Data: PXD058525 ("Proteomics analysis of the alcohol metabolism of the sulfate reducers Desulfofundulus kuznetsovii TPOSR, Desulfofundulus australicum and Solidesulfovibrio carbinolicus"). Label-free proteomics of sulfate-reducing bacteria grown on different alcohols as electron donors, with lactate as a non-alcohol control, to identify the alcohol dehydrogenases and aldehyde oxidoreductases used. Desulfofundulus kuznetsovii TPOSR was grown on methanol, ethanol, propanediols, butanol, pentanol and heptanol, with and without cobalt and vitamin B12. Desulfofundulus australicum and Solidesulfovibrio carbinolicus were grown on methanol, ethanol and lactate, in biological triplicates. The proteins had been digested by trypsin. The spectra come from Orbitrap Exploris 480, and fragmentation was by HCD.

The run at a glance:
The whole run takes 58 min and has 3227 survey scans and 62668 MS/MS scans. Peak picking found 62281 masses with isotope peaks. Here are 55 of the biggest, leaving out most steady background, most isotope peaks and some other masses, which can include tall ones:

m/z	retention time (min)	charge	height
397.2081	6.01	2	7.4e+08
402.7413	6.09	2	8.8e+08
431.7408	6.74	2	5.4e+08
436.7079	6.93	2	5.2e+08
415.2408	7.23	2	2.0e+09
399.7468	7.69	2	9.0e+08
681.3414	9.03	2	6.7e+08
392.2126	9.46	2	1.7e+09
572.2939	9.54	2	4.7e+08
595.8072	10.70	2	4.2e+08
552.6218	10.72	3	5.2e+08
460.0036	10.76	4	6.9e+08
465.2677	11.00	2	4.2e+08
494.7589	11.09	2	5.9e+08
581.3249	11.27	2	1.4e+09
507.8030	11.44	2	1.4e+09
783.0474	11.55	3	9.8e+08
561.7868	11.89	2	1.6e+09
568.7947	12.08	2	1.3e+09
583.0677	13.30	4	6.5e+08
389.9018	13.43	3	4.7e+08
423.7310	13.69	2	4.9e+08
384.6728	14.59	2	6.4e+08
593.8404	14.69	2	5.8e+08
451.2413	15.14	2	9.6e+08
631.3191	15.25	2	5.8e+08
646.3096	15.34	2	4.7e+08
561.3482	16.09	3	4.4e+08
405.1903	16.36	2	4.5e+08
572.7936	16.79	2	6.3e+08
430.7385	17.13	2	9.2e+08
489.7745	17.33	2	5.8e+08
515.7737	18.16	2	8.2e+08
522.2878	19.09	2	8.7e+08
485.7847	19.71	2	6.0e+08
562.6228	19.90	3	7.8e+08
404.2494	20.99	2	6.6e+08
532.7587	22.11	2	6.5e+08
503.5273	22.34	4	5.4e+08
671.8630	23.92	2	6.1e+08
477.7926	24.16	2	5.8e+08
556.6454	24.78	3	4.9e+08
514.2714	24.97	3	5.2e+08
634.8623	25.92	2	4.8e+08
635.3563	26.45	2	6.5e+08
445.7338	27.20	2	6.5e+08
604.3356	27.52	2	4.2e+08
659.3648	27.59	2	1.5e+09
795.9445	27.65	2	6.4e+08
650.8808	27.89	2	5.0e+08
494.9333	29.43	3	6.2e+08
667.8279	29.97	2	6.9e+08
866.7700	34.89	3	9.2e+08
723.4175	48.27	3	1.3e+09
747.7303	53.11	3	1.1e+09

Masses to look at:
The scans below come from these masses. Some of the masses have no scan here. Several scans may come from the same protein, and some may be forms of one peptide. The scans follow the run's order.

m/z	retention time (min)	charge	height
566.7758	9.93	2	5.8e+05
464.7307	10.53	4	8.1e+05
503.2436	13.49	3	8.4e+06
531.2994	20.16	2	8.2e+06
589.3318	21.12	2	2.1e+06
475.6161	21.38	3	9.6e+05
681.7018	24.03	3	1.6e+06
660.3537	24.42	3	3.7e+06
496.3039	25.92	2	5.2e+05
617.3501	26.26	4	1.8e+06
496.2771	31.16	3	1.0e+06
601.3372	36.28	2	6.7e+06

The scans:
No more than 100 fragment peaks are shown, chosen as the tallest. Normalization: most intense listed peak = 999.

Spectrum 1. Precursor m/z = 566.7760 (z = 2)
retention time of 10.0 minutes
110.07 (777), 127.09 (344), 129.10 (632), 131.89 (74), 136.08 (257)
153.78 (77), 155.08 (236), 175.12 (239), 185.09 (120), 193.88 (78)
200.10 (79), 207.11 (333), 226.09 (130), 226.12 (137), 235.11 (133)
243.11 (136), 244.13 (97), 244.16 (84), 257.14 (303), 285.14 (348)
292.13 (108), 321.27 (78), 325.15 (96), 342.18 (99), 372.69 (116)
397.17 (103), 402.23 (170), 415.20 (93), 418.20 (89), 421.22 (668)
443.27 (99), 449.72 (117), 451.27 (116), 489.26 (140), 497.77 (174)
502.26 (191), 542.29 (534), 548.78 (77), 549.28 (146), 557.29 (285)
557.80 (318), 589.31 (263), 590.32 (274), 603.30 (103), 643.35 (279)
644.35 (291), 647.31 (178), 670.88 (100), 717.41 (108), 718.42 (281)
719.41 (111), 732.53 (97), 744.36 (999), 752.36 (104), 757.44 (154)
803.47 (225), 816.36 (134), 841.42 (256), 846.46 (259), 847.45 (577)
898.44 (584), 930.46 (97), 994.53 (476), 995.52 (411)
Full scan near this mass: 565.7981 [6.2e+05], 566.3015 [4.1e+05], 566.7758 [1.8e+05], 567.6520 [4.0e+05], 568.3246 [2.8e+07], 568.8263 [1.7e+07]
Likeliest peptide: AYGPPTQENR
Confidence: confident
Source protein: Uncharacterized protein (C3Y92_08945, A0A4P6HKA7, Solidesulfovibrio carbinolicus)
Peak assignments: immonium Y = 136.08 | y1 = 175.12 | a2 = 207.11 | b2 = 235.11 | b3 = 292.13 | y6++ = 372.69 | int. YGPP = 415.20 | y3 = 418.20 | y7++ = 421.22 | y8++ = 449.72 | y5 = 647.31 | y6 = 744.36 | y7 = 841.42 | y8 = 898.44

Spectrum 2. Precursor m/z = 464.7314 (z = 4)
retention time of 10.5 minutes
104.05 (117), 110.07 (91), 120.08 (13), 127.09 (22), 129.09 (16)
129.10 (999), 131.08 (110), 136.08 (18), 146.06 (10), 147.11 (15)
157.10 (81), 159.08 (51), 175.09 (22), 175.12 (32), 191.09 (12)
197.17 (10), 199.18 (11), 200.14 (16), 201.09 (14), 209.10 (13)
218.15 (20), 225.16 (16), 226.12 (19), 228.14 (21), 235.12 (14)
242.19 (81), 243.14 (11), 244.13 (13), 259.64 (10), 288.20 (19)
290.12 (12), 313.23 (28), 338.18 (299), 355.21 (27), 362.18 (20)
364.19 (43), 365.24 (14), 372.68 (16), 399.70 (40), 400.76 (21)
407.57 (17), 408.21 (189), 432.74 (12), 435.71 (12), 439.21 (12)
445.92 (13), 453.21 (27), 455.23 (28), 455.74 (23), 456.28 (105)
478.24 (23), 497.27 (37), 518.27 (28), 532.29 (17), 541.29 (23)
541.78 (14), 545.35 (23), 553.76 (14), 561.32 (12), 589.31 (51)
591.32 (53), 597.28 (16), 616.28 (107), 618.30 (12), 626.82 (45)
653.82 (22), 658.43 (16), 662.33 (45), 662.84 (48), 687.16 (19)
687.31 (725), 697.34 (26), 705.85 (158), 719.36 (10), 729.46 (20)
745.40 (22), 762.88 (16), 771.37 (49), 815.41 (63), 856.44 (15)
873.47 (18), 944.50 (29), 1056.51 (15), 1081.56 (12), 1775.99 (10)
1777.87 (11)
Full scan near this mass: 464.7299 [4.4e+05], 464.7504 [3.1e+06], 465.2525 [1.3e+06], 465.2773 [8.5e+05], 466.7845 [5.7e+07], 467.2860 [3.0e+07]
Likeliest peptide: GVSAMSAGNHAQGVAYHAK
Confidence: confident
Source protein: Threonine ammonia-lyase (C3Y92_17470, A0A4P6HPA5, Solidesulfovibrio carbinolicus)
Peak assignments: immonium M = 104.05 | immonium H = 110.07 | a2 = 129.10 | int. SA-CO = 131.08 | immonium Y = 136.08 | y1 = 147.11 | b2 = 157.10 | int. SA = 159.08 | y2-H2O = 200.14 | int. HA = 209.10 | y2 = 218.15 | b3-H2O = 226.12 | int. GVA = 228.14 | b3 = 244.13 | y4++ = 259.64 | int. SAM = 290.12 | y3-NH3 = 338.18 | y3 = 355.21 | y4 = 518.27 | y10++ = 541.29 | y5 = 589.31 | y12-NH3++ = 618.30 | y12++ = 626.82 | y13-NH3++ = 653.82 | y13++ = 662.33 | y14-NH3++ = 697.34 | y14++ = 705.85 | y7 = 745.40 | y15++ = 771.37 | y8-NH3 = 856.44 | y8 = 873.47 | y9 = 944.50 | y10 = 1081.56
Probable second peptide in the scan: LKAYDYR, 2+, precursor 464.75. Ions: y1 = 175.12 | b2 = 242.19 | b3 = 313.23 | y3 = 453.21 | b5 = 591.32 | y4 = 616.28 | y5 = 687.31 | y6 = 815.41

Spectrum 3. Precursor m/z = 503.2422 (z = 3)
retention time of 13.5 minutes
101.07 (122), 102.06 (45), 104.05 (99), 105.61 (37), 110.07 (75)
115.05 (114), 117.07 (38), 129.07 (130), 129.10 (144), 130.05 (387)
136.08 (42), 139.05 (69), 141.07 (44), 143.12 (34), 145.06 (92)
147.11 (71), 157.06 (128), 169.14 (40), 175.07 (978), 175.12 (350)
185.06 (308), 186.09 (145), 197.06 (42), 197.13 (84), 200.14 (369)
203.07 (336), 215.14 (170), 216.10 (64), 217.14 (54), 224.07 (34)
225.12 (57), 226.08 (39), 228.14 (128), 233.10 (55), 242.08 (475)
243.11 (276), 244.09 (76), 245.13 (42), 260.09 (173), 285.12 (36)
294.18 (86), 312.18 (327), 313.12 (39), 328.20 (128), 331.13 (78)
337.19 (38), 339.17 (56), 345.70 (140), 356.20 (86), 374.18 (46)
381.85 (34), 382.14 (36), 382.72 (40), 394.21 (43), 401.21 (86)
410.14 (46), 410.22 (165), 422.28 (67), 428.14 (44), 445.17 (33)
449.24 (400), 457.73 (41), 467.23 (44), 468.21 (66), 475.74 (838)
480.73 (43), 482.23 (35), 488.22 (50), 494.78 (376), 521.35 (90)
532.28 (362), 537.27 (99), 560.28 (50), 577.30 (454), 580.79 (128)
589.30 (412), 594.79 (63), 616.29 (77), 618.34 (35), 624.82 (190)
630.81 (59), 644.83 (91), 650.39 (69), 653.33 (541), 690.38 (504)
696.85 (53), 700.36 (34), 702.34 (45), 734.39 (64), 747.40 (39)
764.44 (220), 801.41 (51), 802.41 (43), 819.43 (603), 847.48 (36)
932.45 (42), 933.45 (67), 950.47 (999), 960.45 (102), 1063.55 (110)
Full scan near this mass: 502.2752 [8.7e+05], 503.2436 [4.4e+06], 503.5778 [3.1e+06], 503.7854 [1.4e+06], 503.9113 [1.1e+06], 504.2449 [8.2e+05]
Likeliest peptide: DSGANIMEIQHHR
Confidence: confident
Source protein: Threonine ammonia-lyase (C3Y92_17470, A0A4P6HPA5, Solidesulfovibrio carbinolicus)
Peak assignments: immonium Q = 101.07 | immonium E = 102.06 | immonium M = 104.05 | immonium H = 110.07 | int. SG-CO = 117.07 | int. GA = 129.07 | int. SG = 145.06 | a2 = 175.07 | y1 = 175.12 | b2-H2O = 185.06 | int. AN = 186.09 | int. NI-CO = 200.14 | b2 = 203.07 | int. SGA = 216.10 | int. IM-CO = 217.14 | y3++ = 225.12 | int. NI = 228.14 | b3-H2O = 242.08 | int. GAN = 243.11 | int. IM = 245.13 | b3 = 260.09 | y2 = 312.18 | b4-H2O = 313.12 | b4 = 331.13 | y5++ = 345.70 | int. GANI = 356.20 | int. IME = 374.18 | y6-H2O++ = 401.21 | y6++ = 410.22 | b5-NH3 = 428.14 | b5 = 445.17 | y3 = 449.24 | y7-NH3++ = 467.23 | y7++ = 475.74 | y8++ = 532.28 | y4-NH3 = 560.28 | y4 = 577.30 | y9-NH3++ = 580.79 | y9++ = 589.30 | y10++ = 624.82 | y11++ = 653.33 | y5 = 690.38 | y12++ = 696.85 | y6-H2O = 801.41 | y6-NH3 = 802.41 | y6 = 819.43 | y7-H2O = 932.45 | y7-NH3 = 933.45 | y7 = 950.47 | y8 = 1063.55

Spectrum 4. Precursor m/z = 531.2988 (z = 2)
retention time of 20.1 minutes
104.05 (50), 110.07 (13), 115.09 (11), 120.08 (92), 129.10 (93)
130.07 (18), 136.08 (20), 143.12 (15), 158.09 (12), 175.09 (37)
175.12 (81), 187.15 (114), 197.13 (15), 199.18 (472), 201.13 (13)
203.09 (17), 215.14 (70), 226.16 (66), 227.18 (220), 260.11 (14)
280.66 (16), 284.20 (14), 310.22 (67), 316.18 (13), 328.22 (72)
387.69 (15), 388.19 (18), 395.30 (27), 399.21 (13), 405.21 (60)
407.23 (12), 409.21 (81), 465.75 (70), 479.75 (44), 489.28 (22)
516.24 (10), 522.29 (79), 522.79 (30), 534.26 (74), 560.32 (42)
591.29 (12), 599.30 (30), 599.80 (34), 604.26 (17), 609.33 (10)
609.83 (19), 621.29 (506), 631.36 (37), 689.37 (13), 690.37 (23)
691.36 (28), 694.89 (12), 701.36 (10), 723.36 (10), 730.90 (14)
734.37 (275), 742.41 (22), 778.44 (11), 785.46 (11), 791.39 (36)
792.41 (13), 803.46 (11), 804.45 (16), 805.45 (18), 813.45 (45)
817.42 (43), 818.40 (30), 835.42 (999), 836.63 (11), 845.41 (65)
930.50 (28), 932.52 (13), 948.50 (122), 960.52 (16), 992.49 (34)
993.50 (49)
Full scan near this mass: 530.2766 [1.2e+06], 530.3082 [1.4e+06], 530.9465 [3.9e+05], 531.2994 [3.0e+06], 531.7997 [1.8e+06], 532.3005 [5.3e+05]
Likeliest peptide: LLTLSETER
Confidence: confident
Source protein: Threonine ammonia-lyase (C3Y92_17470, A0A4P6HPA5, Solidesulfovibrio carbinolicus)
Peak assignments: y1-NH3 = 158.09 | y1 = 175.12 | int. LT-CO = 187.15 | int. LT-H2O = 197.13 | a2 = 199.18 | int. LS = 201.13 | int. LT = 215.14 | b2 = 227.18 | b3-H2O = 310.22 | b3 = 328.22 | y3-NH3 = 388.19 | y3 = 405.21 | y7-H2O++ = 409.21 | y8-H2O++ = 465.75 | y4-H2O = 516.24 | precursor-H2O++ = 522.29 | precursor-NH3++ = 522.79 | y4 = 534.26 | y5-NH3 = 604.26 | y5 = 621.29 | y6 = 734.37 | y7-H2O = 817.42 | y7-NH3 = 818.40 | y7 = 835.42 | y8-H2O = 930.50 | y8 = 948.50

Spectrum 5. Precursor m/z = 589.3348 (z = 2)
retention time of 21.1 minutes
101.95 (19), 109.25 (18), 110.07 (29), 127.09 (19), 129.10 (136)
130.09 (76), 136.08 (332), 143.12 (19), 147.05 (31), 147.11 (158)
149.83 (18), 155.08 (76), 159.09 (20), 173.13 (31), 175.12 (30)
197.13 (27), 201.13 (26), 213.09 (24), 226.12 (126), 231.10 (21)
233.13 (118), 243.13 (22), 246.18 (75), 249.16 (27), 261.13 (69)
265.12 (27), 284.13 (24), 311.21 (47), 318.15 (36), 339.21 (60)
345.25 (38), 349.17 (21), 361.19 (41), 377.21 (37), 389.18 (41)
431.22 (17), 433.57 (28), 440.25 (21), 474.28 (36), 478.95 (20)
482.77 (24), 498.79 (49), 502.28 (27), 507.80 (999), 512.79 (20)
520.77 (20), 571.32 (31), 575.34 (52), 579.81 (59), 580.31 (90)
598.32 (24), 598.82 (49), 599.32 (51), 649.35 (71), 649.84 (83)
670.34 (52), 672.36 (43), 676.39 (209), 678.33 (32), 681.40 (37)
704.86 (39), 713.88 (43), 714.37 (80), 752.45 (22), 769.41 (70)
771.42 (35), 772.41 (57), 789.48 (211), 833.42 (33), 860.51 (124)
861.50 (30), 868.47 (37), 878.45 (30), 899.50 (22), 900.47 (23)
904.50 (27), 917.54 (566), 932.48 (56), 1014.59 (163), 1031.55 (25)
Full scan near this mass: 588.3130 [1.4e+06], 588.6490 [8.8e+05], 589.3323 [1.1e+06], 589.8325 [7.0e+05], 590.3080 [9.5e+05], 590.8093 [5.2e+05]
Likeliest peptide: YPGALTTEVVK
Confidence: fairly confident
Source protein: Threonine ammonia-lyase (C3Y92_17470, A0A4P6HPA5, Solidesulfovibrio carbinolicus)
Peak assignments: int. PG-CO = 127.09 | y1-H2O = 129.10 | y1-NH3 = 130.09 | immonium Y = 136.08 | y1 = 147.11 | int. PG = 155.08 | int. TE-H2O = 213.09 | int. PGA = 226.12 | int. TE = 231.10 | a2 = 233.13 | y2 = 246.18 | b2 = 261.13 | b3 = 318.15 | int. PGAL = 339.21 | y3 = 345.25 | a4 = 361.19 | b4 = 389.18 | int. TTEV = 431.22 | int. PGALT = 440.25 | y10-H2O++ = 498.79 | y10++ = 507.80 | y5 = 575.34 | y6 = 676.39 | y7 = 789.48 | b8 = 833.42 | y8 = 860.51 | y9 = 917.54 | b9 = 932.48 | y10 = 1014.59 | b10 = 1031.55

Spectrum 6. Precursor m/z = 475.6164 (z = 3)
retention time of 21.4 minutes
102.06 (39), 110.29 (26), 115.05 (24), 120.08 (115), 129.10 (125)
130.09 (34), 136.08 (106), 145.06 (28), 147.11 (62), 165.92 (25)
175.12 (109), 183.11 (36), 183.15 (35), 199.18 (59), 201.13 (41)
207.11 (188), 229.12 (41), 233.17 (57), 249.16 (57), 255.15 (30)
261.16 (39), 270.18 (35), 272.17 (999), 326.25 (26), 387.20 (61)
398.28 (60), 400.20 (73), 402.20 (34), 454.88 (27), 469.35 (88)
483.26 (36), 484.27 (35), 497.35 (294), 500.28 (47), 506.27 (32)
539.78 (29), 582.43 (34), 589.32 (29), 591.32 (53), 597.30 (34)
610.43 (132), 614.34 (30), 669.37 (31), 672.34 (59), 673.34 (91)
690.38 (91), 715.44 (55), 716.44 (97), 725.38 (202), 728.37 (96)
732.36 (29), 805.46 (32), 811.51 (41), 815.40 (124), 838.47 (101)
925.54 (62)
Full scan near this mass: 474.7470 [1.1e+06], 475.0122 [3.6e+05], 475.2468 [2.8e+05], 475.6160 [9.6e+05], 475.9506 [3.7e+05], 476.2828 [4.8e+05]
Likeliest peptide: KVGLVLSGGNIDPR
Confidence: confident
Source protein: Threonine ammonia-lyase (C3Y92_17470, A0A4P6HPA5, Solidesulfovibrio carbinolicus)
Peak assignments: int. GG = 115.05 | int. SG = 145.06 | y1 = 175.12 | int. LS-H2O = 183.11 | int. LS = 201.13 | int. ID = 229.12 | y2-NH3 = 255.15 | int. VGL = 270.18 | y2 = 272.17 | int. LVL = 326.25 | y3 = 387.20 | b4 = 398.28 | a5 = 469.35 | y4-NH3 = 483.26 | b5 = 497.35 | y4 = 500.28 | a6 = 582.43 | y5-NH3 = 597.30 | b6 = 610.43 | y7 = 728.37 | b9 = 811.51 | y8 = 815.40 | b10 = 925.54

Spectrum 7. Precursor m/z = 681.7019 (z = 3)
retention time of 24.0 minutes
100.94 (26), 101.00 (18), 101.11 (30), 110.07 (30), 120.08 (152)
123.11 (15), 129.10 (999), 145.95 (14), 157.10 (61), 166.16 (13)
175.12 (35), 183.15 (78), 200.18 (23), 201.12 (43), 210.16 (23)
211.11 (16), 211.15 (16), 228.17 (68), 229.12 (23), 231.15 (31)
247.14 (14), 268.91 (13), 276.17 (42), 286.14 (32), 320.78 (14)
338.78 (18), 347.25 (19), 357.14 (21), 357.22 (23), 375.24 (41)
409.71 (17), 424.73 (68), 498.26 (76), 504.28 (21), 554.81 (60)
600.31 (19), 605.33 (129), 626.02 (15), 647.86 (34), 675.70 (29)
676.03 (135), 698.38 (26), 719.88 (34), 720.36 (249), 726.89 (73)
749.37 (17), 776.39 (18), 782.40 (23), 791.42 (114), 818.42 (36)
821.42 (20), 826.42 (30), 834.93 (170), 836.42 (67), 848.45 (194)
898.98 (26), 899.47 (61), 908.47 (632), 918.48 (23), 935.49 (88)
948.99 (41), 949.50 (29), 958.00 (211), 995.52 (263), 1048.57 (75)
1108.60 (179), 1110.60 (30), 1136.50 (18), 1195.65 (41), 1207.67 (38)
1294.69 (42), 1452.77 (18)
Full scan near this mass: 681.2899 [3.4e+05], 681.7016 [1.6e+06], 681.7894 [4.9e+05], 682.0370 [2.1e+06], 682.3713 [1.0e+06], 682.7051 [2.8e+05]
Likeliest peptide: KVFSEGTSVLFKDTEVTR
Confidence: confident
Source protein: CreA family protein (C3Y92_04785, A0A4P6I5Q7, Solidesulfovibrio carbinolicus)
Peak assignments: a1 = 101.11 | immonium F = 120.08 | y1 = 175.12 | a2 = 200.18 | int. VT = 201.12 | b2-H2O = 210.16 | b2-NH3 = 211.15 | b2 = 228.17 | int. VF = 247.14 | y2 = 276.17 | a3 = 347.25 | y3-H2O = 357.22 | b3 = 375.24 | b8-H2O++ = 409.71 | y7++ = 424.73 | y8++ = 498.26 | y4 = 504.28 | y9++ = 554.81 | y5 = 605.33 | y11++ = 647.86 | precursor-H2O+++ = 675.70 | precursor-NH3+++ = 676.03 | y12++ = 698.38 | b13++ = 719.88 | y6 = 720.36 | y13++ = 726.89 | y14-H2O++ = 782.40 | y14++ = 791.42 | b8-H2O = 818.42 | b15-NH3++ = 826.42 | b15++ = 834.93 | b8 = 836.42 | y7 = 848.45 | y16-H2O++ = 899.47 | y16++ = 908.47 | b9 = 935.49 | y17-H2O++ = 948.99 | y17++ = 958.00 | y8 = 995.52 | b10 = 1048.57 | y9 = 1108.60 | b11 = 1195.65 | y10 = 1207.67 | y11 = 1294.69 | y13 = 1452.77

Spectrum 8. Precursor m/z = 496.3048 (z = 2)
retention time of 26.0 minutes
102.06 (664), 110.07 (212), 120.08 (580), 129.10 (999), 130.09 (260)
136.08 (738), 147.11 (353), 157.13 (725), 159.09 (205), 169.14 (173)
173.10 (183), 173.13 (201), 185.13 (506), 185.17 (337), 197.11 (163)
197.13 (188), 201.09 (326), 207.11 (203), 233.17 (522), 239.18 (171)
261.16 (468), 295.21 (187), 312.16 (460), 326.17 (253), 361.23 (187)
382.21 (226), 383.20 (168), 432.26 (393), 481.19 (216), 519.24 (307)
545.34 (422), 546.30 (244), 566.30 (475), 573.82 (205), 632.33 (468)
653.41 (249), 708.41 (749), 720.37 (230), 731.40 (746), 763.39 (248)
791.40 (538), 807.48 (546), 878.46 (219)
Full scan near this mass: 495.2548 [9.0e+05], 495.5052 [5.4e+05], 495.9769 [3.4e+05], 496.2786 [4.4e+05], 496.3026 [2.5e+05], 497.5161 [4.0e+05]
Likeliest peptide: ALVYLAVSR
Confidence: confident
Source protein: CreA family protein (C3Y92_04785, A0A4P6I5Q7, Solidesulfovibrio carbinolicus)
Peak assignments: immonium Y = 136.08 | a2 = 157.13 | b2 = 185.13 | y3 = 361.23 | y4 = 432.26 | y5 = 545.34 | y6 = 708.41 | y7 = 807.48

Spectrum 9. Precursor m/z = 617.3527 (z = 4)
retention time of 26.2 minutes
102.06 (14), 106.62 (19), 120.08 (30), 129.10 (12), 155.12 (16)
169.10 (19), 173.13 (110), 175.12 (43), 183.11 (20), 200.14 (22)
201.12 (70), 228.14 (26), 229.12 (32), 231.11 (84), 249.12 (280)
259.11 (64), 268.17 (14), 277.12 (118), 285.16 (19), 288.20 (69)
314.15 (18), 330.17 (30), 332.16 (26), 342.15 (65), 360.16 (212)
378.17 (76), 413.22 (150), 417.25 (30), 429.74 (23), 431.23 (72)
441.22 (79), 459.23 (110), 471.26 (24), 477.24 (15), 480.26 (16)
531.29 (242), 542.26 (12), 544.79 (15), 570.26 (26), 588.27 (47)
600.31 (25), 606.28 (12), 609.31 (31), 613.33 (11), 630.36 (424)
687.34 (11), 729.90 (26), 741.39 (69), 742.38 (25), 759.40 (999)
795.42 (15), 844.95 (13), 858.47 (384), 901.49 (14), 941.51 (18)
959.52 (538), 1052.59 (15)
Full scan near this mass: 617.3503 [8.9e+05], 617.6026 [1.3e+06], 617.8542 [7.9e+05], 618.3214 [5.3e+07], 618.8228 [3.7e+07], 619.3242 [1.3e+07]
Likeliest peptide: NLGIPAVIVMPAHTPSVKVEHTR
Confidence: fairly confident
Source protein: Threonine ammonia-lyase (C3Y92_17470, A0A4P6HPA5, Solidesulfovibrio carbinolicus)
Peak assignments: immonium E = 102.06 | y1 = 175.12 | a2 = 200.14 | b2 = 228.14 | b3 = 285.16 | y3 = 413.22 | y13++ = 729.90 | y14++ = 795.42 | y15++ = 844.95 | y16++ = 901.49 | y9 = 1052.59

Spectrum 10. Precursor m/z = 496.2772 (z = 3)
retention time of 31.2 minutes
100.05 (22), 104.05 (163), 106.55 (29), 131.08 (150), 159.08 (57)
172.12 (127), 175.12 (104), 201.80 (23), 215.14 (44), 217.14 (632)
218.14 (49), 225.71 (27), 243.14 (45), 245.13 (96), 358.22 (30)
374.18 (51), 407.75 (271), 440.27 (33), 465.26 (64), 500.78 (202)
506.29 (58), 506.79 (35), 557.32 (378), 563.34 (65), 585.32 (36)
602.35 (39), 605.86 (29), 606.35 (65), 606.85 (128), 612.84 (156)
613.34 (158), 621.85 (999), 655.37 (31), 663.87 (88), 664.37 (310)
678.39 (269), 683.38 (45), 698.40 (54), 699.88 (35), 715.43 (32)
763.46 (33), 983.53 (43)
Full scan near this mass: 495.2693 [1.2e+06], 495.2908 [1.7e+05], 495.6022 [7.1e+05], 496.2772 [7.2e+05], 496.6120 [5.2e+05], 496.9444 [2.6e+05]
Likeliest peptide: MIELADVLAARER
Confidence: confident
Source protein: Threonine ammonia-lyase (C3Y92_17470, A0A4P6HPA5, Solidesulfovibrio carbinolicus)
Peak assignments: immonium M = 104.05 | y1 = 175.12 | int. IE-CO = 215.14 | a2 = 217.14 | a2 M+1 = 218.14 | int. IE = 243.14 | b2 = 245.13 | y6++ = 358.22 | b3 = 374.18 | y7++ = 407.75 | y8++ = 465.26 | y9++ = 500.78 | y10++ = 557.32 | y5-NH3 = 585.32 | y5 = 602.35 | y11-H2O++ = 612.84 | y11-H2O++ M+1 = 613.34 | y11++ = 621.85 | y12++ = 678.39 | y6-NH3 = 698.40 | y6 = 715.43 | y9-NH3 = 983.53

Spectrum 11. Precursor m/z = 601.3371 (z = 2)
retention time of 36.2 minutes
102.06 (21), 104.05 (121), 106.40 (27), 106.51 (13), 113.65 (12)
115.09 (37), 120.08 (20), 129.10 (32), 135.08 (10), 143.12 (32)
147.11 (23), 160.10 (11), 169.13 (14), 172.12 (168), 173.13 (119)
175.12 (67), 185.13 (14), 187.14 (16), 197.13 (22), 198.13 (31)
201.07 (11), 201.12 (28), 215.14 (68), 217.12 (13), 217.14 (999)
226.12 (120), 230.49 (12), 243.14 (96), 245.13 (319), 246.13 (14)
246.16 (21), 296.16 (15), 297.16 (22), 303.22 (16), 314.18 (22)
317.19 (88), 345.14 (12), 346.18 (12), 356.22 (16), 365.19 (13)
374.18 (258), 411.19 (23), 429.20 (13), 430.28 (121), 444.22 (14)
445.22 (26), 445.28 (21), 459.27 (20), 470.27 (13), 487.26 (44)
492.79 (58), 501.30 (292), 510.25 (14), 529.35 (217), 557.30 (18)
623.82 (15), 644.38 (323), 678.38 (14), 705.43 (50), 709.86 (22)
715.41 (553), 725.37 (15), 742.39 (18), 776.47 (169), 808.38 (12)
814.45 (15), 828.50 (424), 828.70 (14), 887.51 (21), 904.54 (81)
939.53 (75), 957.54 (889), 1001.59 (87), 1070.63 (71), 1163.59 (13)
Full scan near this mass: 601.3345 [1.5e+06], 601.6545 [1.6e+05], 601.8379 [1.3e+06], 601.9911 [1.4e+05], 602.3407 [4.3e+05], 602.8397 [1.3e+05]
Compared with scan 10, the neutral mass is about 285.15 Da lighter. The peaks in common include that scan's b2, b3 and y1. Moved by the same mass: that scan's y5 to 317.19 (y3 here), y6 to 430.28 (y4 here).
Likeliest peptide: MIELADVLAAR
Confidence: confident
Source protein: Threonine ammonia-lyase (C3Y92_17470, A0A4P6HPA5, Solidesulfovibrio carbinolicus)
Peak assignments: immonium E = 102.06 | immonium M = 104.05 | y1 = 175.12 | int. LA = 185.13 | int. IE-CO = 215.14 | a2 = 217.14 | int. IE = 243.14 | b2 = 245.13 | y2 = 246.16 | y6-NH3++ = 314.18 | y3 = 317.19 | a3 = 346.18 | int. IEL = 356.22 | b3 = 374.18 | int. ELAD = 429.20 | y4 = 430.28 | a4 = 459.27 | y9-H2O++ = 470.27 | b4 = 487.26 | y5 = 529.35 | y6 = 644.38 | y7 = 715.41 | y8 = 828.50 | y9-H2O = 939.53 | y9 = 957.54 | y10 = 1070.63
Probable second peptide in the scan: SLPQAFINALK, 2+, precursor 601.35. Ions: y1 = 147.11 | b2 = 201.12 | y6 = 705.43 | y7 = 776.47 | y8 = 904.54 | y9 = 1001.59

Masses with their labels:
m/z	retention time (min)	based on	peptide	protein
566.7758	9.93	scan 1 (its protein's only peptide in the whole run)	AYGPPTQENR	Uncharacterized protein (A0A4P6HKA7) (rests on one peptide)
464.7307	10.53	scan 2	GVSAMSAGNHAQGVAYHAK	Threonine ammonia-lyase (A0A4P6HPA5)
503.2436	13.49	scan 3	DSGANIMEIQHHR	Threonine ammonia-lyase (A0A4P6HPA5)
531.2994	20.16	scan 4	LLTLSETER	Threonine ammonia-lyase (A0A4P6HPA5)
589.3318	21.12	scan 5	YPGALTTEVVK	Threonine ammonia-lyase (A0A4P6HPA5)
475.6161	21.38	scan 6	KVGLVLSGGNIDPR	Threonine ammonia-lyase (A0A4P6HPA5)
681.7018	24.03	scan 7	KVFSEGTSVLFKDTEVTR	CreA family protein (A0A4P6I5Q7)
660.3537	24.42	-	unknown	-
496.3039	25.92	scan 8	ALVYLAVSR	CreA family protein (A0A4P6I5Q7)
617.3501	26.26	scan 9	NLGIPAVIVMPAHTPSVKVEHTR	Threonine ammonia-lyase (A0A4P6HPA5)
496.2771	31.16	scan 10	MIELADVLAARER	Threonine ammonia-lyase (A0A4P6HPA5)
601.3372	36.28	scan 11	MIELADVLAAR	Threonine ammonia-lyase (A0A4P6HPA5)

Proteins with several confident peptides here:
- Scans 2, 3, 4, 5, 6, 9, 10 and 11: 8 peptides of Threonine ammonia-lyase (C3Y92_17470, A0A4P6HPA5, Solidesulfovibrio carbinolicus). These scans cover residues 1-13, 59-67, 70-111, 233-243, 294-307 and 346-358 of its 399 residues.
- Scans 7 and 8: 2 peptides of CreA family protein (C3Y92_04785, A0A4P6I5Q7, Solidesulfovibrio carbinolicus). These scans cover residues 101-118 and 126-134 of its 151 residues.